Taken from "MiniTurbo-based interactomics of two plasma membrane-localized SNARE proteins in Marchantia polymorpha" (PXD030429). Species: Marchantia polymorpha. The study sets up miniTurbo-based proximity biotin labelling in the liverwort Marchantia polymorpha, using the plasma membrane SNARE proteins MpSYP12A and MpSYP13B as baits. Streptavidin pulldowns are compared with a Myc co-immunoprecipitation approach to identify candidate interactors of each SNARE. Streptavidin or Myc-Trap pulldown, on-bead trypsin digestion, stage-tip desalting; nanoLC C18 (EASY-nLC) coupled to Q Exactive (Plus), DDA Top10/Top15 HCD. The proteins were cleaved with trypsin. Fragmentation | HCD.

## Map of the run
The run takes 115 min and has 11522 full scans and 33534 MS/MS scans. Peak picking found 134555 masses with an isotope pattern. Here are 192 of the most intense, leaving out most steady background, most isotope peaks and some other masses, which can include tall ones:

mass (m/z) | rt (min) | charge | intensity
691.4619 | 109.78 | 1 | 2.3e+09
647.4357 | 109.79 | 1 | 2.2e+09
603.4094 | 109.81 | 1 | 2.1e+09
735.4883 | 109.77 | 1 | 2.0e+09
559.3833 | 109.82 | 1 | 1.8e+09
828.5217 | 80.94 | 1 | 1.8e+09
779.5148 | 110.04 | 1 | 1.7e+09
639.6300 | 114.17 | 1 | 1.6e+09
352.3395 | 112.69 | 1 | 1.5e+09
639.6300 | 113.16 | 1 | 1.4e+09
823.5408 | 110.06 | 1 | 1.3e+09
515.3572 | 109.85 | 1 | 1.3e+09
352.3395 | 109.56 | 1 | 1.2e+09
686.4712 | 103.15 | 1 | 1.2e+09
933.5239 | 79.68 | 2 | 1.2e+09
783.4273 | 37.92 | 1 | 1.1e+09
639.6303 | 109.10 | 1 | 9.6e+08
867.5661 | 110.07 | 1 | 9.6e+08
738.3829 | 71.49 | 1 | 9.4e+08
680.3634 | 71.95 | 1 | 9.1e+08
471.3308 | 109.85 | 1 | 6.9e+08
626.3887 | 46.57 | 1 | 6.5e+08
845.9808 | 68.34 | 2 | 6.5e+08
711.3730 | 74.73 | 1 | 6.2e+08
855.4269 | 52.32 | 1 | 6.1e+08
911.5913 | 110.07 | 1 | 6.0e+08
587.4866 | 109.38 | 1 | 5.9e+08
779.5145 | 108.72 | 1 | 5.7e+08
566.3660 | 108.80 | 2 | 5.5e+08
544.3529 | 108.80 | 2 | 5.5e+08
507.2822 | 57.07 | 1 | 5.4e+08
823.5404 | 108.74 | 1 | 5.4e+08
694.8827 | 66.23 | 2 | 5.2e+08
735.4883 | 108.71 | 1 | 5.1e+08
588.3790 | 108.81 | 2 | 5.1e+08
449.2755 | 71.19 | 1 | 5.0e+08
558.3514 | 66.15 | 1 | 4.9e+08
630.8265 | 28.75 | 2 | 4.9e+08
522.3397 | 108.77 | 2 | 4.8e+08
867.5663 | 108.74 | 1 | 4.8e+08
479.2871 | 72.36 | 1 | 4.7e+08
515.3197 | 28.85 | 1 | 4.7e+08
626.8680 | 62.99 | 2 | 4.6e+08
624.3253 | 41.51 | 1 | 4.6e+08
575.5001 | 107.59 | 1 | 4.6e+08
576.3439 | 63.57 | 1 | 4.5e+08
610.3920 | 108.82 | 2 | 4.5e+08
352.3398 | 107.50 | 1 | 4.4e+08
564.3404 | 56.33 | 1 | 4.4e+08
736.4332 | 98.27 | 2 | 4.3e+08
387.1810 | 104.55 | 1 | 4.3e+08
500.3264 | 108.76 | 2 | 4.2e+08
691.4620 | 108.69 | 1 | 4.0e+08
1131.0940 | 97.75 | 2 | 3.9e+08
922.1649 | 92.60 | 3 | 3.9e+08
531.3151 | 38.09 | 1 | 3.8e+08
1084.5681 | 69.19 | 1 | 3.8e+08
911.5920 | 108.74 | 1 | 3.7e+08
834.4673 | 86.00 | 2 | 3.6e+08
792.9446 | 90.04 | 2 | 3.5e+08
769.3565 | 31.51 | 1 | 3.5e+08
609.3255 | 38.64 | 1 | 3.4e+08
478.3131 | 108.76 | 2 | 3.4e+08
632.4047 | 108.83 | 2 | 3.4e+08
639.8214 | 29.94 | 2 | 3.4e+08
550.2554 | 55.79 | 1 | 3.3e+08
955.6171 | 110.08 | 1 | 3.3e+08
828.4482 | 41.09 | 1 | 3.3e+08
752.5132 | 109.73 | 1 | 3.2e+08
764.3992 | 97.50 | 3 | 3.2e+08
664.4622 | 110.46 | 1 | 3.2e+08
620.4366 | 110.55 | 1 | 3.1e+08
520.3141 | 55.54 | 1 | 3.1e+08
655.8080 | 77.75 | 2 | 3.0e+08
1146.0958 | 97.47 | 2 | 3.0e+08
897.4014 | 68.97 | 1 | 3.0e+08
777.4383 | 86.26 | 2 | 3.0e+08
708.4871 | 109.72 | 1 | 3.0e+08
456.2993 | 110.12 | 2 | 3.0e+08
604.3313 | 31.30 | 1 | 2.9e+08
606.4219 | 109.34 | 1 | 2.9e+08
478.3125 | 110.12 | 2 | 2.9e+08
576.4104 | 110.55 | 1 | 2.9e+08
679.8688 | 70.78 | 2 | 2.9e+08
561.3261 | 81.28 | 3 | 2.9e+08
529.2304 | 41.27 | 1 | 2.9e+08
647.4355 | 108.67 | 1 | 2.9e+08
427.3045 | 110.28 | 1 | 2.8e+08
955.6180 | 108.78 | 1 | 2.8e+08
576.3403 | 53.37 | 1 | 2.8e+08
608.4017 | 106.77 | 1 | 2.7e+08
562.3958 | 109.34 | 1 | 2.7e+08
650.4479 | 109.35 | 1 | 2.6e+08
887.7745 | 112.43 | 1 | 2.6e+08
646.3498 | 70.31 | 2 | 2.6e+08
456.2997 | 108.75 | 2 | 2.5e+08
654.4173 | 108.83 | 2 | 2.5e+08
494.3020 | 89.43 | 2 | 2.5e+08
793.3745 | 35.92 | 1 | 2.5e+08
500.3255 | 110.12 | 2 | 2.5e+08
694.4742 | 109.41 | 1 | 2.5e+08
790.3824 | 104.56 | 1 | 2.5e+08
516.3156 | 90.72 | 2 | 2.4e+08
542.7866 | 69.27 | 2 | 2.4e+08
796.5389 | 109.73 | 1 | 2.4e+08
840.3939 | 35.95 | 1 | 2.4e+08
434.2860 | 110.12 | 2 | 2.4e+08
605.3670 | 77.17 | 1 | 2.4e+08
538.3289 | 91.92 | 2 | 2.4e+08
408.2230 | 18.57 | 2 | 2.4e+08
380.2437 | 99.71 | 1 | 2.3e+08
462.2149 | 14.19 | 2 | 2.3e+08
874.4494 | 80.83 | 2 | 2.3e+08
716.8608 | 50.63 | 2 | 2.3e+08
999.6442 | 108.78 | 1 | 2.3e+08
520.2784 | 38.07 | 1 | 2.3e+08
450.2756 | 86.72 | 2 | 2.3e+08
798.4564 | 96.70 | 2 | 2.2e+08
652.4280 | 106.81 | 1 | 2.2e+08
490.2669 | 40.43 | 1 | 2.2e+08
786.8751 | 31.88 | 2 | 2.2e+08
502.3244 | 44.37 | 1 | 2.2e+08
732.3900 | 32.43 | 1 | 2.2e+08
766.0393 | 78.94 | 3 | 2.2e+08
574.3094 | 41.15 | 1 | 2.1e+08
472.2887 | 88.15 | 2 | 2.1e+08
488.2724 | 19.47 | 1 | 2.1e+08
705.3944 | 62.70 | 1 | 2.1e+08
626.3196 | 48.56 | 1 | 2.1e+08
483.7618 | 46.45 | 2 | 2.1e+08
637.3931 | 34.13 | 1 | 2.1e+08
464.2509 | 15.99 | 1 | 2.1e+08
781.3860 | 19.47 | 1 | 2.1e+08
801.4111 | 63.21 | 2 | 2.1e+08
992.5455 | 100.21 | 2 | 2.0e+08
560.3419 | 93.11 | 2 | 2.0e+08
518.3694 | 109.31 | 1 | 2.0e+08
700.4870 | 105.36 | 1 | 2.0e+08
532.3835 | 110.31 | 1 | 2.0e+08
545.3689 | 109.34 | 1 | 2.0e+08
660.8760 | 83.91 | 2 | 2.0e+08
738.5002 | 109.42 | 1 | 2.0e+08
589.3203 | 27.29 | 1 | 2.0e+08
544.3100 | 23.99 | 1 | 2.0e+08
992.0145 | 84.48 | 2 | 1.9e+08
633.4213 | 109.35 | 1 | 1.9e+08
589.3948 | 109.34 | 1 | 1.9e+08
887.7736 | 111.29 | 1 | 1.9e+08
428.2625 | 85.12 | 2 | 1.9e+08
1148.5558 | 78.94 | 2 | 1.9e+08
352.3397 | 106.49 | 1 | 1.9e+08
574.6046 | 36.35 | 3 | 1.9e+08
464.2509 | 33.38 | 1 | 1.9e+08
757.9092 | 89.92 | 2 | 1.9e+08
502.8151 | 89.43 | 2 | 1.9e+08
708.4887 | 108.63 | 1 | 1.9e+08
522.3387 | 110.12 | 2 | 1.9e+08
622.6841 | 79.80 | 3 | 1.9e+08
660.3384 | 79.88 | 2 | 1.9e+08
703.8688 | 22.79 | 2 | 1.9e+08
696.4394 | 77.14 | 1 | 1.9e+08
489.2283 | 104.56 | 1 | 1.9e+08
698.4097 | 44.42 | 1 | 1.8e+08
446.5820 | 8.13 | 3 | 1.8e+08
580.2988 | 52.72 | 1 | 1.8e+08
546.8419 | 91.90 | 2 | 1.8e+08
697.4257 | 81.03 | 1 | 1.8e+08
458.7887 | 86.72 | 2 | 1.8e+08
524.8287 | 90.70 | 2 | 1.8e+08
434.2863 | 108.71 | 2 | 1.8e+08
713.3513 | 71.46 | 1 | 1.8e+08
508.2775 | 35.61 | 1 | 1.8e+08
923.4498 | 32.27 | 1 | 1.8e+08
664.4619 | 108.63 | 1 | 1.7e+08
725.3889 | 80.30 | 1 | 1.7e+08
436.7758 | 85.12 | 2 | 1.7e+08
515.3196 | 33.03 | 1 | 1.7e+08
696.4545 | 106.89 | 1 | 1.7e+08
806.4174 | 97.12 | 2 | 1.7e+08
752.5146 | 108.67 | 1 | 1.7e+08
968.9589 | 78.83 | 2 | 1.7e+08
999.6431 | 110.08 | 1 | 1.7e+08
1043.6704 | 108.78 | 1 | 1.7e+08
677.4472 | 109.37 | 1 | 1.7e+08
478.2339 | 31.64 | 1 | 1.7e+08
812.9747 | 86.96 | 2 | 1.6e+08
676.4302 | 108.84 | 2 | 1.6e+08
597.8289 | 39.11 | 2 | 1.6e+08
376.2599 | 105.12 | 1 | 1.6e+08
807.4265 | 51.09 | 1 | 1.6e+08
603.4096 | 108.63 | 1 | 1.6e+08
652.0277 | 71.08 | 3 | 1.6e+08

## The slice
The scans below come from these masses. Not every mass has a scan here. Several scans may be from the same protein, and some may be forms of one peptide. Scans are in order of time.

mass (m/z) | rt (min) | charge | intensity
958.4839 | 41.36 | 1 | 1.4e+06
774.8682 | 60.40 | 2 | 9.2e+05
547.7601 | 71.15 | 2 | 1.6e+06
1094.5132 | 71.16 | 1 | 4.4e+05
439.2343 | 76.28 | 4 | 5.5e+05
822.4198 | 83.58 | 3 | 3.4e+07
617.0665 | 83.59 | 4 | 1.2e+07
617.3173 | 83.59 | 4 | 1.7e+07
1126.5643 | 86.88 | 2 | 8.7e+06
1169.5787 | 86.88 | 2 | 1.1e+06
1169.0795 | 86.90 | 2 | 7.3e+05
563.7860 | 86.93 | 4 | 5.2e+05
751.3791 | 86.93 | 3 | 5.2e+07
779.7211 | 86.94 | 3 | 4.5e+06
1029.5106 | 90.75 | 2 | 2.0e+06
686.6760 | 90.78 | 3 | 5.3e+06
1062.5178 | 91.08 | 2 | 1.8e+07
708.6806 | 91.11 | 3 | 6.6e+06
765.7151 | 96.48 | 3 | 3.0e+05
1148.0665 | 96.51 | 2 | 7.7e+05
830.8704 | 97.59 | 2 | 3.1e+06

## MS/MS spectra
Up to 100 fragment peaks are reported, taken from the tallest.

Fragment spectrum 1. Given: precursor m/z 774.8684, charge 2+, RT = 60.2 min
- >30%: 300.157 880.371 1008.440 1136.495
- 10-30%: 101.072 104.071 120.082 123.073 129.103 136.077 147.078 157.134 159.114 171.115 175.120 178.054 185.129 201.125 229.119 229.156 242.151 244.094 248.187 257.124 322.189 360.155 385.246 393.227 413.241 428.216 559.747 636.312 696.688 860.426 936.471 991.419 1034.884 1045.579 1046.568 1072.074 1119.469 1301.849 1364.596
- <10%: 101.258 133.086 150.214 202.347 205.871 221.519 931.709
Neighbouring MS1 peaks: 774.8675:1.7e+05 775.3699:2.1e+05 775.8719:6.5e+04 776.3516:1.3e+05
Best hit: LADLQQDEDQAFR (confident, 99%)
Protein: Small ribosomal subunit protein eS1 (Mp_6g02810, A0AAF6BMW7)
Annotation: 101.072 = imm(Q), 120.082 = imm(F), 157.134 = a2, 175.120 = y1, 185.129 = b2, 201.125 = int. DL-CO, 229.119 = int. DL, 242.151 = int. LQ, 244.094 = int. QD, 257.124 = int. QQ, 300.157 = b3, 322.189 = y2, 385.246 = a4, 393.227 = y3, 413.241 = b4, 428.216 = int. ADLQ, 559.747 = y9-H2O^2, 636.312 = y5, 991.419 = y8-NH3, 1008.440 = y8, 1119.469 = y9-NH3, 1136.495 = y9

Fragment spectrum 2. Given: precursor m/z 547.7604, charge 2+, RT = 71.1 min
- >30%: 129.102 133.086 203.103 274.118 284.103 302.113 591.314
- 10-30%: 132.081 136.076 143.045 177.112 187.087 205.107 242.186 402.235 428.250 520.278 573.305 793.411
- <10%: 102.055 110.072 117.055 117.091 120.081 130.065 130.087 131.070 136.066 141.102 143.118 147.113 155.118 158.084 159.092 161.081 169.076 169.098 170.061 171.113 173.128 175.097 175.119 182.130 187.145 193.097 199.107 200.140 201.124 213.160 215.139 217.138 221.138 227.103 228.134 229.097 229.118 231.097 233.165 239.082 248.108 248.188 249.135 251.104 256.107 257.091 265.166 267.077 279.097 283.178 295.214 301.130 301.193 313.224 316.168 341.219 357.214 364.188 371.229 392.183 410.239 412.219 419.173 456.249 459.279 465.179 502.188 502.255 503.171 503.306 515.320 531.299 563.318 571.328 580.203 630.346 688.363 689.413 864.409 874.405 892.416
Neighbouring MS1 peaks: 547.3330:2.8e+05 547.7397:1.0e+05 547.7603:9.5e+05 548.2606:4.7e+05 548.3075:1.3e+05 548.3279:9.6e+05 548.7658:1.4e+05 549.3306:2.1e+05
Best hit: DWYDIKAPS (confident, 98%)
Protein: Small ribosomal subunit protein eS1 (Mp_6g02810, A0AAF6BMW7)
Annotation: 136.076 = imm(Y), 159.092 = imm(W), 203.103 = y2, 274.118 = a2, 284.103 = b2-H2O, 302.113 = b2, 313.224 = int. IKA, 357.214 = int. DIK, 392.183 = int. YDI, 402.235 = y4, 428.250 = int. DIKA, 465.179 = b3, 515.320 = y5, 520.278 = int. YDIK, 580.203 = b4, 630.346 = y6, 793.411 = y7, 874.405 = b7-H2O, 892.416 = b7

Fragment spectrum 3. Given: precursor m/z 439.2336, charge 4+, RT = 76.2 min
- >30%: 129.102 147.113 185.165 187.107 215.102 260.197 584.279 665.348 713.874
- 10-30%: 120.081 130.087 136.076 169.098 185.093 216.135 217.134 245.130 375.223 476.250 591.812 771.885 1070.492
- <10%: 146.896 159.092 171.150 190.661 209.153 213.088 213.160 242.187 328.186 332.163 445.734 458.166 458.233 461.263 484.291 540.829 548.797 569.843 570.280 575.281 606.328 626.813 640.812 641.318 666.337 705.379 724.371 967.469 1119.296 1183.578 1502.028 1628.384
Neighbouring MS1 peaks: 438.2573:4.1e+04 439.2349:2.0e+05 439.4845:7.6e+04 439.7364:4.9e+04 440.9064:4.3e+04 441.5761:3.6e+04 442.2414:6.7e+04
Best hit: IVDPFSKKDWYDIK (confident, 99%)
Protein: Small ribosomal subunit protein eS1 (Mp_6g02810, A0AAF6BMW7)
Annotation: 120.081 = imm(F), 129.102 = y1-H2O, 130.087 = y1-NH3, 136.076 = imm(Y), 147.113 = y1, 159.092 = imm(W), 185.093 = int. DP-CO, 185.165 = a2, 187.107 = int. VD-CO, 213.088 = int. DP, 213.160 = b2, 215.102 = int. VD, 216.135 = int. SK, 217.134 = int. PF-CO, 242.187 = y2-H2O, 245.130 = int. PF, 260.197 = y2, 328.186 = b3, 332.163 = int. PFS, 375.223 = y3, 476.250 = y11^3, 591.812 = y9^2, 665.348 = y10^2, 713.874 = y11^2, 724.371 = y5

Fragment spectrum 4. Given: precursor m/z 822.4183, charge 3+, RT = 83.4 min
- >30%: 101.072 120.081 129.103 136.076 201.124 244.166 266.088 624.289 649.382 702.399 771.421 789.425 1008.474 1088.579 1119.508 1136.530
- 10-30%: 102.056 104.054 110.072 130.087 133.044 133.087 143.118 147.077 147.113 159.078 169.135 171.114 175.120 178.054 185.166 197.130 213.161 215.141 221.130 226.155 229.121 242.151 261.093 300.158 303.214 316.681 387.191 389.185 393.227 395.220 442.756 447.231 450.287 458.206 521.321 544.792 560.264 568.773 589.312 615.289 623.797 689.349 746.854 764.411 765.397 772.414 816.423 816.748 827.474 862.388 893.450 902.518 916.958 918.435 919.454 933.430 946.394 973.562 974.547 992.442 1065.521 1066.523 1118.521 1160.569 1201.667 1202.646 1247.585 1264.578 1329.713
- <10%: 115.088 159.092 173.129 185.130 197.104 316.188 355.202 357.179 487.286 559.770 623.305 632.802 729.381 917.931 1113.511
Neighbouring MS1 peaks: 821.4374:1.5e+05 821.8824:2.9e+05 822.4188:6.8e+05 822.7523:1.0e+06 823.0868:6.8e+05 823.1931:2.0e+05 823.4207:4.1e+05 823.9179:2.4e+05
Best hit: GRVFEISLADLQQDEDQAFRK (confident, 99%)
Protein: Small ribosomal subunit protein eS1 (Mp_6g02810, A0AAF6BMW7)
Annotation: 101.072 = imm(Q), 102.056 = imm(E), 120.081 = imm(F), 129.103 = y1-H2O, 130.087 = y1-NH3, 147.113 = y1, 173.129 = int. IS-CO, 185.130 = int. LA, 197.104 = b2-NH3, 201.124 = int. IS, 229.121 = int. DL, 242.151 = int. LQ, 300.158 = int. LAD, 303.214 = y2, 316.681 = y5-NH3^2, 357.179 = int. DLQ, 387.191 = int. SLAD, 395.220 = b7^2, 442.756 = b8-H2O^2, 447.231 = y7^2, 450.287 = y3, 487.286 = b9^2, 521.321 = y4, 544.792 = b10^2, 559.770 = y9-H2O^2, 560.264 = y9-NH3^2, 568.773 = y9^2, 589.312 = b5, 623.797 = y10-H2O^2, 624.289 = y10-NH3^2, 632.802 = y10^2, 649.382 = y5, 689.349 = y11^2, 702.399 = b6, 729.381 = b13^2, 746.854 = y12^2, 764.411 = y6, 771.421 = b7-H2O, 772.414 = b7-NH3, 789.425 = b7, 816.423 = p-H2O^3, 816.748 = p-NH3^3, 893.450 = y7, 902.518 = b8, 973.562 = b9, 1008.474 = y8, 1088.579 = b10, 1118.521 = y9-H2O, 1119.508 = y9-NH3, 1136.530 = y9, 1201.667 = b11, 1247.585 = y10-NH3, 1264.578 = y10, 1329.713 = b12

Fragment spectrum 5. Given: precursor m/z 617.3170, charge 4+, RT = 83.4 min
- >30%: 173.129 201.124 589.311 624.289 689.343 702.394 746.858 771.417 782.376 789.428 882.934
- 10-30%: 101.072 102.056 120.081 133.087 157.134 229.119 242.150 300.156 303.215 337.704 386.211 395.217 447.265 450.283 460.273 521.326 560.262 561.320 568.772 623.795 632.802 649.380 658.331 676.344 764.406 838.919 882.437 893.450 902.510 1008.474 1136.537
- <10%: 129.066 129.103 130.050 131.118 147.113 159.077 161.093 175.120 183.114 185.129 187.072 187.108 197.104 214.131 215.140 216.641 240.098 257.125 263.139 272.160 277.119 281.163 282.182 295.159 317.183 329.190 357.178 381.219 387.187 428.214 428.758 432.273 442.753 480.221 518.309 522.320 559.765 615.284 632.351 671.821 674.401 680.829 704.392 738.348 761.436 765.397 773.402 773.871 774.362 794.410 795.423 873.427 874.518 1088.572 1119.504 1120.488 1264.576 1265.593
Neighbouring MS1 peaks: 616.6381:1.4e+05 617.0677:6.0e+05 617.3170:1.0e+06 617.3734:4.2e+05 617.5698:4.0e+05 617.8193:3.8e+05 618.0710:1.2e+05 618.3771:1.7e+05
Best hit: GRVFEISLADLQQDEDQAFRK as its M+1 isotope (confident, 99%)
Protein: Small ribosomal subunit protein eS1 (Mp_6g02810, A0AAF6BMW7)
Annotation: 101.072 = imm(Q), 102.056 = imm(E), 120.081 = imm(F), 129.103 = y1-H2O, 147.113 = y1, 157.134 = int. LA-CO, 159.077 = int. AD-CO, 173.129 = int. IS-CO, 183.114 = int. IS-H2O, 185.129 = int. LA, 187.072 = int. AD, 197.104 = b2-NH3, 201.124 = int. IS, 214.131 = b2, 229.119 = int. DL, 242.150 = int. LQ, 257.125 = int. QQ, 272.160 = int. SLA, 277.119 = int. FE, 295.159 = b5^2, 300.156 = int. LAD, 303.215 = y2, 357.178 = int. DLQ, 386.211 = b7-H2O^2, 387.187 = int. SLAD, 395.217 = b7^2, 428.214 = int. ADLQ, 432.273 = y3-H2O, 442.753 = b8-H2O^2, 450.283 = y3, 460.273 = b4, 521.326 = y4, 559.765 = y9-H2O^2, 560.262 = y9-NH3^2, 561.320 = a5, 568.772 = y9^2, 589.311 = b5, 623.795 = y10-H2O^2, 624.289 = y10-NH3^2, 632.351 = y5-NH3, 632.802 = y10^2, 649.380 = y5, 674.401 = a6, 680.829 = y11-NH3^2, 689.343 = y11^2, 702.394 = b6, 738.348 = y12-NH3^2, 746.858 = y12^2, 761.436 = a7, 764.406 = y6, 771.417 = b7-H2O, 782.376 = y13^2, 789.428 = b7, 838.919 = y14^2, 873.427 = y15-H2O^2, 874.518 = a8, 882.437 = y15^2, 882.934 = y15^2+i, 893.450 = y7, 902.510 = b8, 1008.474 = y8, 1088.572 = b10, 1119.504 = y9-NH3, 1136.537 = y9

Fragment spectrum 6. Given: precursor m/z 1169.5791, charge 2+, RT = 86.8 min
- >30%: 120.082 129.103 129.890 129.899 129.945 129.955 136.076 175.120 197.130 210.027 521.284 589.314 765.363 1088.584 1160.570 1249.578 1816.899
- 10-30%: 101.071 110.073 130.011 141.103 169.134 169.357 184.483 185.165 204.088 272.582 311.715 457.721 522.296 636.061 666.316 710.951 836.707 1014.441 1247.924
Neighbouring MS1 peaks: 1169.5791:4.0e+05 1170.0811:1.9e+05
Best hit: GRVFEISLADLQQDEDQAFR as its M+1 isotope (probable, 90%)
Protein: Small ribosomal subunit protein eS1 (Mp_6g02810, A0AAF6BMW7)
Annotation: 101.071 = imm(Q), 120.082 = imm(F), 175.120 = y1, 521.284 = y4, 589.314 = b5, 765.363 = y6, 1088.584 = b10, 1160.570 = p-NH3^2, 1249.578 = y10, 1816.899 = b16

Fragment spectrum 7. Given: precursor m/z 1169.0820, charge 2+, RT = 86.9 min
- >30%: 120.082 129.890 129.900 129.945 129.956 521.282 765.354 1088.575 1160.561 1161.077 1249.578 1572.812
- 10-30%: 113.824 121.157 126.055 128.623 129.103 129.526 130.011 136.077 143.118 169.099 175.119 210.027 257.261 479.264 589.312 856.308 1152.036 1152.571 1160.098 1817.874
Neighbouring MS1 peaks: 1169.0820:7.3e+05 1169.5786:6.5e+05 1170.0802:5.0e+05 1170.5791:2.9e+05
Relative to scan 4, the neutral mass is about 128.08 Da lighter. Shared peaks include scan 4's b5 and b10. Shifted by that mass: that scan's y7 to 765.354 (y6 here).
Best hit: GRVFEISLADLQQDEDQAFR (probable, 90%)
Protein: Small ribosomal subunit protein eS1 (Mp_6g02810, A0AAF6BMW7)
Annotation: 120.082 = imm(F), 175.119 = y1, 521.282 = y4, 589.312 = b5, 765.354 = y6, 1088.575 = b10, 1160.561 = p-NH3^2, 1249.578 = y10, 1572.812 = b14

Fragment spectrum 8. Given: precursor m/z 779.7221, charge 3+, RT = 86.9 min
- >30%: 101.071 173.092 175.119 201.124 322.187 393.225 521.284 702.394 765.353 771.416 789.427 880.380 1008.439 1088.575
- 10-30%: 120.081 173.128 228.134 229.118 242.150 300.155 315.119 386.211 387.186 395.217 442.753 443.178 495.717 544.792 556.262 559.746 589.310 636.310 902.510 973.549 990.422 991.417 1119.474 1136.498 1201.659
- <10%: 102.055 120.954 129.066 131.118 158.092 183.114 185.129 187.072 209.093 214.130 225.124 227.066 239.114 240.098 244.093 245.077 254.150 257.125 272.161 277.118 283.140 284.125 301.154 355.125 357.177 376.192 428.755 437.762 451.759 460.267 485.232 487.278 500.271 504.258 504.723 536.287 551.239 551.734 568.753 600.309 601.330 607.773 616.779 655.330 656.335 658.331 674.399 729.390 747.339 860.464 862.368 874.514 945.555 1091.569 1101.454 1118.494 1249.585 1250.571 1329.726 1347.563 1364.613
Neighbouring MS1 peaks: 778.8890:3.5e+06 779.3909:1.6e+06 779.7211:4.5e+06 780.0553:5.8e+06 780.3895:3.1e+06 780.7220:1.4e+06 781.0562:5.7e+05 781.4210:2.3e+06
Same neutral mass as scan 7, in a different charge state and at about the same time. Shared peaks include that scan's b5, b10, y1, y4, y6 and y10.
Best hit: GRVFEISLADLQQDEDQAFR (confident, 99%)
Protein: Small ribosomal subunit protein eS1 (Mp_6g02810, A0AAF6BMW7)
Annotation: 101.071 = imm(Q), 102.055 = imm(E), 120.081 = imm(F), 158.092 = y1-NH3, 173.128 = int. IS-CO, 175.119 = y1, 183.114 = int. IS-H2O, 185.129 = int. LA, 187.072 = int. AD, 201.124 = int. IS, 214.130 = b2, 227.066 = int. DE-H2O, 229.118 = int. DL, 242.150 = int. LQ, 244.093 = int. QD, 245.077 = int. DE, 254.150 = int. SLA-H2O, 257.125 = int. QQ, 272.161 = int. SLA, 277.118 = int. FE, 300.155 = int. LAD, 322.187 = y2, 357.177 = int. DLQ, 386.211 = b7-H2O^2, 387.186 = int. SLAD, 393.225 = y3, 395.217 = b7^2, 442.753 = b8-H2O^2, 451.759 = b8^2, 460.267 = b4, 487.278 = b9^2, 495.717 = y8-H2O^2, 504.258 = y4-NH3, 504.723 = y8^2, 521.284 = y4, 544.792 = b10^2, 559.746 = y9-H2O^2, 568.753 = y9^2, 589.310 = b5, 601.330 = b11^2, 616.779 = y10-NH3^2, 636.310 = y5, 674.399 = a6, 702.394 = b6, 729.390 = b13^2, 747.339 = y6-H2O, 765.353 = y6, 771.416 = b7-H2O, 789.427 = b7, 862.368 = y7-H2O, 874.514 = a8, 880.380 = y7, 902.510 = b8, 945.555 = a9, 973.549 = b9, 990.422 = y8-H2O, 991.417 = y8-NH3, 1008.439 = y8, 1088.575 = b10, 1118.494 = y9-H2O, 1119.474 = y9-NH3, 1136.498 = y9, 1201.659 = b11, 1249.585 = y10, 1329.726 = b12, 1364.613 = y11

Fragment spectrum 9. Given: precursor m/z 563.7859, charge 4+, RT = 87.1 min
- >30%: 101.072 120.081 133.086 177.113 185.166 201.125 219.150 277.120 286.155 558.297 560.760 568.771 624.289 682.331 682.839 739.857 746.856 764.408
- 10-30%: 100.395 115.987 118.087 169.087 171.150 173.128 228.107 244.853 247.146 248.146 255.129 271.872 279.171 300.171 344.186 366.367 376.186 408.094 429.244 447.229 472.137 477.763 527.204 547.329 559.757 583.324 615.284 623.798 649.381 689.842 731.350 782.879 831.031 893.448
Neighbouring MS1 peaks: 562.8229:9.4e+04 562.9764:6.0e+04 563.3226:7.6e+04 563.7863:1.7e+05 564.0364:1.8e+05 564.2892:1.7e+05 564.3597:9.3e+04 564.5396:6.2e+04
Compared with scan 4, this peptide measures about 213.12 Da lighter. Recurring here: scan 4's y5, y6, y7, y7^2, y9^2 and y12^2. Shifted by that mass: that scan's b5 to 376.186 (b3 here).
Best hit: VFEISLADLQQDEDQAFRK (probable, 90%)
Protein: Small ribosomal subunit protein eS1 (Mp_6g02810, A0AAF6BMW7)
Annotation: 101.072 = imm(Q), 120.081 = imm(F), 219.150 = a2, 247.146 = b2, 376.186 = b3, 447.229 = y7^2, 558.297 = b5-H2O, 568.771 = y9^2, 623.798 = y10-H2O^2, 624.289 = y10-NH3^2, 649.381 = y5, 746.856 = y12^2, 764.408 = y6, 893.448 = y7

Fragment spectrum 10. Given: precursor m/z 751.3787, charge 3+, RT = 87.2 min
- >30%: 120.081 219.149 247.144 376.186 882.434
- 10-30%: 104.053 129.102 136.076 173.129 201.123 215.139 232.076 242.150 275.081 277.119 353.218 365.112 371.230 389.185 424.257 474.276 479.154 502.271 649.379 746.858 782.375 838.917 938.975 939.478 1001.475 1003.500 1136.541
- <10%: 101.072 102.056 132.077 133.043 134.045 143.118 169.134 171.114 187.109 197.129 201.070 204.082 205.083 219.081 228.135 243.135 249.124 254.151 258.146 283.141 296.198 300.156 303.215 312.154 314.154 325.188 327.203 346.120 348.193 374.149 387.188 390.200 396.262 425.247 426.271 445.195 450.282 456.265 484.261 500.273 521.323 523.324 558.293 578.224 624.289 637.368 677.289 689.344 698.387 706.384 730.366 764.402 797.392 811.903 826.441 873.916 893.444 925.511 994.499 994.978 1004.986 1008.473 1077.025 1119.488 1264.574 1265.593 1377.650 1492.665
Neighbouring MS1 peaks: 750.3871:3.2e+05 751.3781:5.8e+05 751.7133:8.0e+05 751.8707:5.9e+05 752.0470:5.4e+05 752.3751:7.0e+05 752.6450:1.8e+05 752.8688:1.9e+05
Same neutral mass as scan 9, at another charge and at about the same time. The peaks in common include scan 9's b2, b3, y5, y6, y7 and y12^2.
Best hit: VFEISLADLQQDEDQAFRK (confident, 99%)
Protein: Small ribosomal subunit protein eS1 (Mp_6g02810, A0AAF6BMW7)
Annotation: 101.072 = imm(Q), 102.056 = imm(E), 120.081 = imm(F), 129.102 = y1-H2O, 173.129 = int. IS-CO, 201.123 = int. IS, 215.139 = int. EI-CO, 219.149 = a2, 242.150 = int. LQ, 243.135 = int. EI, 247.144 = b2, 249.124 = int. FE-CO, 277.119 = int. FE, 300.156 = int. LAD, 303.215 = y2, 325.188 = y5^2, 348.193 = a3, 376.186 = b3, 387.188 = int. SLAD, 390.200 = int. FEI, 450.282 = y3, 521.323 = y4, 558.293 = b5-H2O, 624.289 = y10-NH3^2, 649.379 = y5, 689.344 = y11^2, 746.858 = y12^2, 764.402 = y6, 782.375 = y13^2, 838.917 = y14^2, 873.916 = y15-NH3^2, 882.434 = y15^2, 893.444 = y7, 938.975 = y16^2, 939.478 = y16^2+i, 994.499 = y17-H2O^2, 994.978 = y17-NH3^2, 1003.500 = y17^2, 1008.473 = y8, 1077.025 = y18^2, 1119.488 = y9-NH3, 1136.541 = y9, 1264.574 = y10

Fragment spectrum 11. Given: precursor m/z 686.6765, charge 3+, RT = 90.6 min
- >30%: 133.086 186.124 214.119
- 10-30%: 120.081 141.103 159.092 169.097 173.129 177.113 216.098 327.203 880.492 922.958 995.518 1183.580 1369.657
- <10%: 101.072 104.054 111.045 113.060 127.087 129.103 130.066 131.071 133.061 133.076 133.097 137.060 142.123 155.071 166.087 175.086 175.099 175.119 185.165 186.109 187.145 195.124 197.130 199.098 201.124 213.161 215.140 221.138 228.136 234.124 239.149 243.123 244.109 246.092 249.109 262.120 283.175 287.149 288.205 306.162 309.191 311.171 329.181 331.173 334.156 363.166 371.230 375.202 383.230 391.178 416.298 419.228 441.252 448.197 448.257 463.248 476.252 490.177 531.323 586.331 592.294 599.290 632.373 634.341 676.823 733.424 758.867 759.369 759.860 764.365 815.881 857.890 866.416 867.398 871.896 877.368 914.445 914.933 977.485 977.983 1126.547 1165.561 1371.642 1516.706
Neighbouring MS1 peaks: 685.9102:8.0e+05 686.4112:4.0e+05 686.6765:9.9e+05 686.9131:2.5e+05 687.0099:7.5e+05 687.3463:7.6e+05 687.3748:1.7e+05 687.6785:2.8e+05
Best hit: NVLTNFWGMDFTTDKLR (confident, 99%)
Protein: Small ribosomal subunit protein eS1 (Mp_6g02810, A0AAF6BMW7)
Annotation: 104.054 = imm(M), 120.081 = imm(F), 159.092 = imm(W), 175.119 = y1, 185.165 = int. VL-CO, 186.124 = a2, 187.145 = int. LT-CO, 197.130 = int. LT-H2O, 213.161 = int. VL, 214.119 = b2, 215.140 = int. LT, 216.098 = int. TN, 234.124 = int. NF-CO, 244.109 = int. WG, 262.120 = int. NF, 288.205 = y2, 306.162 = int. FW-CO, 309.191 = b3-H2O, 311.171 = int. LTN-H2O, 327.203 = b3, 329.181 = int. LTN, 334.156 = int. FW, 363.166 = int. TNF, 391.178 = int. FWG, 416.298 = y3, 448.197 = int. NFW, 476.252 = int. LTNF, 490.177 = int. WGMD, 531.323 = y4, 592.294 = y10^2, 632.373 = y5, 676.823 = y11-NH3^2, 733.424 = y6, 758.867 = y12^2, 759.369 = y12^2+i, 815.881 = y13^2, 857.890 = y14-NH3^2, 866.416 = y14^2, 880.492 = y7, 914.445 = b8-H2O, 922.958 = y15^2, 995.518 = y8, 1126.547 = y9, 1165.561 = y10-H2O, 1183.580 = y10, 1369.657 = y11

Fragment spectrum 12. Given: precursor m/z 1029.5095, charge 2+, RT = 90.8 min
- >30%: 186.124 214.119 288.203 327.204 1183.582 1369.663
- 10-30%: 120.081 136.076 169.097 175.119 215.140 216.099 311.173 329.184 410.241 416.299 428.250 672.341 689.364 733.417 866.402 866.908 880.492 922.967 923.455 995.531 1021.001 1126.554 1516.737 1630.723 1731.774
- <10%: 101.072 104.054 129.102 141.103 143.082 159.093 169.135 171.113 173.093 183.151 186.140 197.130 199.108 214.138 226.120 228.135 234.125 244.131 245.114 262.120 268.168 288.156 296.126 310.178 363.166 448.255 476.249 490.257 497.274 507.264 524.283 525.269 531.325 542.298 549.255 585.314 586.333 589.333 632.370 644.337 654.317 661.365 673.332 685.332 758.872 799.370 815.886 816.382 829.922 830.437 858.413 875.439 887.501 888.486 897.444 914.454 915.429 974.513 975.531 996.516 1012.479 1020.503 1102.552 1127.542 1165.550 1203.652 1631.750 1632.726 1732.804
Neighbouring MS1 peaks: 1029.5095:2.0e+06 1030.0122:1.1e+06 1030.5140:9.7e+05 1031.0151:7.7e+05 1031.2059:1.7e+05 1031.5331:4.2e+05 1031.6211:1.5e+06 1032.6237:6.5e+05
The same neutral mass as scan 11, at another charge and at about the same time. Shared peaks include scan 11's y8, y9, y10, y11, y12^2, y13^2, y14^2 and y15^2.
Best hit: NVLTNFWGMDFTTDKLR (confident, 99%)
Protein: Small ribosomal subunit protein eS1 (Mp_6g02810, A0AAF6BMW7)
Annotation: 104.054 = imm(M), 120.081 = imm(F), 159.093 = imm(W), 175.119 = y1, 186.124 = a2, 197.130 = int. LT-H2O, 214.119 = b2, 215.140 = int. LT, 216.099 = int. TN, 234.125 = int. NF-CO, 244.131 = int. DK, 262.120 = int. NF, 288.203 = y2, 310.178 = b3-NH3, 311.173 = int. LTN-H2O, 327.204 = b3, 329.184 = int. LTN, 363.166 = int. TNF, 410.241 = b4-H2O, 416.299 = y3, 428.250 = b4, 476.249 = int. LTNF, 524.283 = b5-H2O, 525.269 = b5-NH3, 531.325 = y4, 542.298 = b5, 632.370 = y5, 661.365 = a6, 672.341 = b6-NH3, 685.332 = y11^2, 689.364 = b6, 733.417 = y6, 758.872 = y12^2, 815.886 = y13^2, 858.413 = b7-NH3, 866.402 = y14^2, 866.908 = y14^2+i, 875.439 = b7, 880.492 = y7, 914.454 = b8-H2O, 915.429 = b8-NH3, 922.967 = y15^2, 995.531 = y8, 1020.503 = p-H2O^2, 1021.001 = p-NH3^2, 1126.554 = y9, 1183.582 = y10, 1369.663 = y11, 1516.737 = y12

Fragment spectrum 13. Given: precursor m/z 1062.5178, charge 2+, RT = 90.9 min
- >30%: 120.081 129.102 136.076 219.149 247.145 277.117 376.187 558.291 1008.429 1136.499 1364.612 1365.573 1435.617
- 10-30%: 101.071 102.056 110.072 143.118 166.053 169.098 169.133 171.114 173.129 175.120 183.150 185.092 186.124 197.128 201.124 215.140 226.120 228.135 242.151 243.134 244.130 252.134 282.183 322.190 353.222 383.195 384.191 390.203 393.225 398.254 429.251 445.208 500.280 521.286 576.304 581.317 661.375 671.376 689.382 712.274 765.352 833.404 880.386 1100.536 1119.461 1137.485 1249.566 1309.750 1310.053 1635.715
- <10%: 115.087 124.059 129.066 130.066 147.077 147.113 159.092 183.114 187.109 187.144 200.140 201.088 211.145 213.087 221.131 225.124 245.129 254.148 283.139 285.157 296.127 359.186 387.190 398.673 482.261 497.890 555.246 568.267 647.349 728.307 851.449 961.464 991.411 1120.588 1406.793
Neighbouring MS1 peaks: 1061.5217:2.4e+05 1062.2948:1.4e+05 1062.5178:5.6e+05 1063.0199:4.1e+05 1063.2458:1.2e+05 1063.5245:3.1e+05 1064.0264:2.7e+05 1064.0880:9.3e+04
Compared with scan 10, the neutral mass is about 128.09 Da lighter. Shared peaks include scan 10's b2 and b3. Moved by the same mass: scan 10's y2 to 175.120 (y1 here), y3 to 322.190 (y2 here), y4 to 393.225 (y3 here), y5 to 521.286 (y4 here), y7 to 765.352 (y6 here).
Best hit: VFEISLADLQQDEDQAFR (confident, 99%)
Protein: Small ribosomal subunit protein eS1 (Mp_6g02810, A0AAF6BMW7)
Annotation: 101.071 = imm(Q), 102.056 = imm(E), 120.081 = imm(F), 173.129 = int. IS-CO, 175.120 = y1, 183.114 = int. IS-H2O, 201.124 = int. IS, 215.140 = int. EI-CO, 219.149 = a2, 225.124 = int. EI-H2O, 242.151 = int. LQ, 243.134 = int. EI, 247.145 = b2, 277.117 = int. FE, 322.190 = y2, 376.187 = b3, 387.190 = int. SLAD, 390.203 = int. FEI, 393.225 = y3, 521.286 = y4, 558.291 = b5-H2O, 576.304 = b5, 671.376 = b6-H2O, 689.382 = b6, 765.352 = y6, 880.386 = y7, 991.411 = y8-NH3, 1008.429 = y8, 1119.461 = y9-NH3, 1136.499 = y9, 1249.566 = y10, 1364.612 = y11

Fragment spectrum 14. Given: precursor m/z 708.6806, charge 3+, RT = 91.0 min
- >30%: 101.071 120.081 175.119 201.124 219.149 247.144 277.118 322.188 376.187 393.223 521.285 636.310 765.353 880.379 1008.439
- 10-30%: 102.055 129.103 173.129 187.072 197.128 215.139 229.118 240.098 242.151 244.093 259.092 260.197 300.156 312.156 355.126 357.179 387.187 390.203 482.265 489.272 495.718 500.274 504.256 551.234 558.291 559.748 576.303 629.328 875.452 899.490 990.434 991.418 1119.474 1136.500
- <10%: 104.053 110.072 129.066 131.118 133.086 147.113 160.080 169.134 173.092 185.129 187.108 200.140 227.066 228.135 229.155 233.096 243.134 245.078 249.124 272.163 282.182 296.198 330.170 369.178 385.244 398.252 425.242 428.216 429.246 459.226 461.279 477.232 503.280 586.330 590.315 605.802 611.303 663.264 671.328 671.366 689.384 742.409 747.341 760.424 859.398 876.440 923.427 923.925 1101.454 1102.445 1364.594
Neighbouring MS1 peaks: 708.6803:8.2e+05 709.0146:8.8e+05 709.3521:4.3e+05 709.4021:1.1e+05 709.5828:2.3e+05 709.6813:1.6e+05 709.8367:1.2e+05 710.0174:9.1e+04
Same neutral mass as scan 13, in a different charge state and at about the same time. Recurring here: scan 13's y1, y2, y3, y4, y6, y7, y8 and y9.
Best hit: VFEISLADLQQDEDQAFR (confident, 99%)
Protein: Small ribosomal subunit protein eS1 (Mp_6g02810, A0AAF6BMW7)
Annotation: 101.071 = imm(Q), 102.055 = imm(E), 120.081 = imm(F), 173.129 = int. IS-CO, 175.119 = y1, 185.129 = int. LA, 187.072 = int. AD, 201.124 = int. IS, 215.139 = int. EI-CO, 219.149 = a2, 227.066 = int. DE-H2O, 229.118 = int. DL, 242.151 = int. LQ, 243.134 = int. EI, 244.093 = int. QD, 245.078 = int. DE, 247.144 = b2, 249.124 = int. FE-CO, 272.163 = int. SLA, 277.118 = int. FE, 300.156 = int. LAD, 322.188 = y2, 357.179 = int. DLQ, 376.187 = b3, 385.244 = int. ISLA, 387.187 = int. SLAD, 390.203 = int. FEI, 393.223 = y3, 428.216 = int. ADLQ, 461.279 = a4, 477.232 = int. FEIS, 489.272 = b4, 495.718 = y8-H2O^2, 504.256 = y4-NH3, 521.285 = y4, 558.291 = b5-H2O, 559.748 = y9-H2O^2, 576.303 = b5, 636.310 = y5, 689.384 = b6, 742.409 = b7-H2O, 747.341 = y6-H2O, 760.424 = b7, 765.353 = y6, 875.452 = b8, 880.379 = y7, 990.434 = y8-H2O, 991.418 = y8-NH3, 1008.439 = y8, 1119.474 = y9-NH3, 1136.500 = y9

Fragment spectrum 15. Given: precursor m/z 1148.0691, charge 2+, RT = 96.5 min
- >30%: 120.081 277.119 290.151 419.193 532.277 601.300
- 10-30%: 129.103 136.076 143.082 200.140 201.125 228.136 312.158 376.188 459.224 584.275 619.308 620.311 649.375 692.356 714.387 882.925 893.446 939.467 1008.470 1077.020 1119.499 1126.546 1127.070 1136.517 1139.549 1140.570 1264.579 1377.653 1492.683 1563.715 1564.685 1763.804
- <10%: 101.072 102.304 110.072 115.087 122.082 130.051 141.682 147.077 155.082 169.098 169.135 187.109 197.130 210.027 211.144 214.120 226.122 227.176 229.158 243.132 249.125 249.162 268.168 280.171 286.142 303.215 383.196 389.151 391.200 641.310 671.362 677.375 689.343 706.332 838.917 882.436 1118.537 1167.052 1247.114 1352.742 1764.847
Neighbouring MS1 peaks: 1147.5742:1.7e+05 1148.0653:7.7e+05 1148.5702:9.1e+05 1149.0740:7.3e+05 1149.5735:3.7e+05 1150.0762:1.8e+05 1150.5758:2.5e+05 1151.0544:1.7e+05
Against scan 9, this peptide measures about 43.01 Da heavier. The peaks in common include that scan's y5 and y7. Moved by the same mass: scan 9's b2 to 290.151, b3 to 419.193.
Best hit: (carb)-VFEISLADLQQDEDQAFRK (probable, 90%)
Protein: Small ribosomal subunit protein eS1 (Mp_6g02810, A0AAF6BMW7)
Annotation: 101.072 = imm(Q), 115.087 = a1, 120.081 = imm(F), 129.103 = y1-H2O, 143.082 = b1, 201.125 = int. IS, 243.132 = int. EI, 249.125 = int. FE-CO, 277.119 = int. FE, 290.151 = b2, 303.215 = y2, 391.200 = a3, 419.193 = b3, 532.277 = b4, 601.300 = b5-H2O, 619.308 = b5, 649.375 = y5, 689.343 = y11^2, 714.387 = b6-H2O, 838.917 = y14^2, 882.436 = y15^2, 893.446 = y7, 1008.470 = y8, 1077.020 = y18^2, 1118.537 = y9-H2O, 1119.499 = y9-NH3, 1136.517 = y9, 1139.549 = p-NH3^2, 1264.579 = y10, 1377.653 = y11, 1492.683 = y12, 1563.715 = y13

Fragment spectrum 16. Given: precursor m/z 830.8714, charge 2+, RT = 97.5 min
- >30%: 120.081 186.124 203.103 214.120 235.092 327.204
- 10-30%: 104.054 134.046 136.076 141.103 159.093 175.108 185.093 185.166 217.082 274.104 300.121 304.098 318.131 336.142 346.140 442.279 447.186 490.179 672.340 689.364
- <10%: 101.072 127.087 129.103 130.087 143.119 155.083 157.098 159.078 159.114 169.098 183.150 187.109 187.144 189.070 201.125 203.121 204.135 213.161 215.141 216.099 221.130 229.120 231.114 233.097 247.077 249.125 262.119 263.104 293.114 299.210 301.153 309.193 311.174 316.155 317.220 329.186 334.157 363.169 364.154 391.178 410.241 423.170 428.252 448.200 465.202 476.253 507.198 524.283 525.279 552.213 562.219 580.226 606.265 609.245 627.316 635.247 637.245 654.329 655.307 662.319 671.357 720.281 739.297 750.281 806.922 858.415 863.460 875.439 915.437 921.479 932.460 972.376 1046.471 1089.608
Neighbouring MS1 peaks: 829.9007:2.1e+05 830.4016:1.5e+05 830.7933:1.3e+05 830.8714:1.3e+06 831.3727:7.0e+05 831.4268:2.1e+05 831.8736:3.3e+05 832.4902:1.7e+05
Relative to scan 12, the neutral mass is about 397.28 Da lighter. The peaks in common include that scan's b2, b3, b4, b6 and b7. Moved by the same mass: that scan's y4 to 134.046 (y1 here), y5 to 235.092 (y2 here), y6 to 336.142 (y3 here), y11 to 972.376 (y8 here).
Best hit: NVLTNFWGMDFTTD (confident, 99%)
Protein: Small ribosomal subunit protein eS1 (Mp_6g02810, A0AAF6BMW7)
Annotation: 104.054 = imm(M), 120.081 = imm(F), 134.046 = y1, 159.093 = imm(W), 175.108 = int. TT-CO, 185.093 = int. TT-H2O, 185.166 = int. VL-CO, 186.124 = a2, 187.144 = int. LT-CO, 189.070 = int. GM, 203.103 = int. TT, 213.161 = int. VL, 214.120 = b2, 215.141 = int. LT, 216.099 = int. TN, 217.082 = y2-H2O, 221.130 = int. FT-CO, 231.114 = int. FT-H2O, 235.092 = y2, 247.077 = int. MD, 249.125 = int. FT, 262.119 = int. NF, 263.104 = int. DF, 299.210 = a3, 304.098 = int. GMD, 309.193 = b3-H2O, 311.174 = int. LTN-H2O, 318.131 = y3-H2O, 327.204 = b3, 329.186 = int. LTN, 334.157 = int. FW, 336.142 = y3, 346.140 = int. DFT-H2O, 363.169 = int. TNF, 364.154 = int. DFT, 391.178 = int. FWG, 410.241 = b4-H2O, 428.252 = b4, 448.200 = int. NFW, 465.202 = y4-H2O, 476.253 = int. LTNF, 490.179 = int. WGMD, 524.283 = b5-H2O, 580.226 = y5-H2O, 671.357 = b6-H2O, 672.340 = b6-NH3, 689.364 = b6, 858.415 = b7-NH3, 875.439 = b7, 915.437 = b8-NH3, 932.460 = b8, 972.376 = y8, 1046.471 = b9-NH3

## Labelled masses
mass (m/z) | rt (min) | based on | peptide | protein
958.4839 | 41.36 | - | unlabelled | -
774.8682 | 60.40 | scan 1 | LADLQQDEDQAFR | Small ribosomal subunit protein eS1 (A0AAF6BMW7)
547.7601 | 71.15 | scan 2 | DWYDIKAPS | Small ribosomal subunit protein eS1 (A0AAF6BMW7)
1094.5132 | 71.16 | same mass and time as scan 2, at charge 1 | DWYDIKAPS | Small ribosomal subunit protein eS1 (A0AAF6BMW7)
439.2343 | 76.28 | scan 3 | IVDPFSKKDWYDIK | Small ribosomal subunit protein eS1 (A0AAF6BMW7)
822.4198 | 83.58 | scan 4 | GRVFEISLADLQQDEDQAFRK | Small ribosomal subunit protein eS1 (A0AAF6BMW7)
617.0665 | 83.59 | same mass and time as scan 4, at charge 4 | GRVFEISLADLQQDEDQAFRK | Small ribosomal subunit protein eS1 (A0AAF6BMW7)
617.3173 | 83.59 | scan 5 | GRVFEISLADLQQDEDQAFRK as its M+1 isotope | Small ribosomal subunit protein eS1 (A0AAF6BMW7)
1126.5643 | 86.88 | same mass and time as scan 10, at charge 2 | VFEISLADLQQDEDQAFRK | Small ribosomal subunit protein eS1 (A0AAF6BMW7)
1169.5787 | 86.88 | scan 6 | GRVFEISLADLQQDEDQAFR as its M+1 isotope | Small ribosomal subunit protein eS1 (A0AAF6BMW7)
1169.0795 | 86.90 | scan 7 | GRVFEISLADLQQDEDQAFR | Small ribosomal subunit protein eS1 (A0AAF6BMW7)
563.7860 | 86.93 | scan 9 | VFEISLADLQQDEDQAFRK | Small ribosomal subunit protein eS1 (A0AAF6BMW7)
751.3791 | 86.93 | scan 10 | VFEISLADLQQDEDQAFRK | Small ribosomal subunit protein eS1 (A0AAF6BMW7)
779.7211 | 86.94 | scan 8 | GRVFEISLADLQQDEDQAFR | Small ribosomal subunit protein eS1 (A0AAF6BMW7)
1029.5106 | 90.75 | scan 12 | NVLTNFWGMDFTTDKLR | Small ribosomal subunit protein eS1 (A0AAF6BMW7)
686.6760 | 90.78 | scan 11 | NVLTNFWGMDFTTDKLR | Small ribosomal subunit protein eS1 (A0AAF6BMW7)
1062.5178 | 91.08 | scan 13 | VFEISLADLQQDEDQAFR | Small ribosomal subunit protein eS1 (A0AAF6BMW7)
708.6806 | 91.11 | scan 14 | VFEISLADLQQDEDQAFR | Small ribosomal subunit protein eS1 (A0AAF6BMW7)
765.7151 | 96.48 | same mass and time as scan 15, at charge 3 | (carb)-VFEISLADLQQDEDQAFRK | Small ribosomal subunit protein eS1 (A0AAF6BMW7)
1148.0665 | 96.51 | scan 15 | (carb)-VFEISLADLQQDEDQAFRK | Small ribosomal subunit protein eS1 (A0AAF6BMW7)
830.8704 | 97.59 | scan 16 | NVLTNFWGMDFTTD | Small ribosomal subunit protein eS1 (A0AAF6BMW7)

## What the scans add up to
- Scans 1, 2, 3, 4, 5, 6, 7, 8, 9, 10, 11, 12, 13, 14, 15 and 16: 9 peptides of Small ribosomal subunit protein eS1 (Mp_6g02810, A0AAF6BMW7). These scans cover residues 20-36, 63-83 and 95-111 of its 263 residues.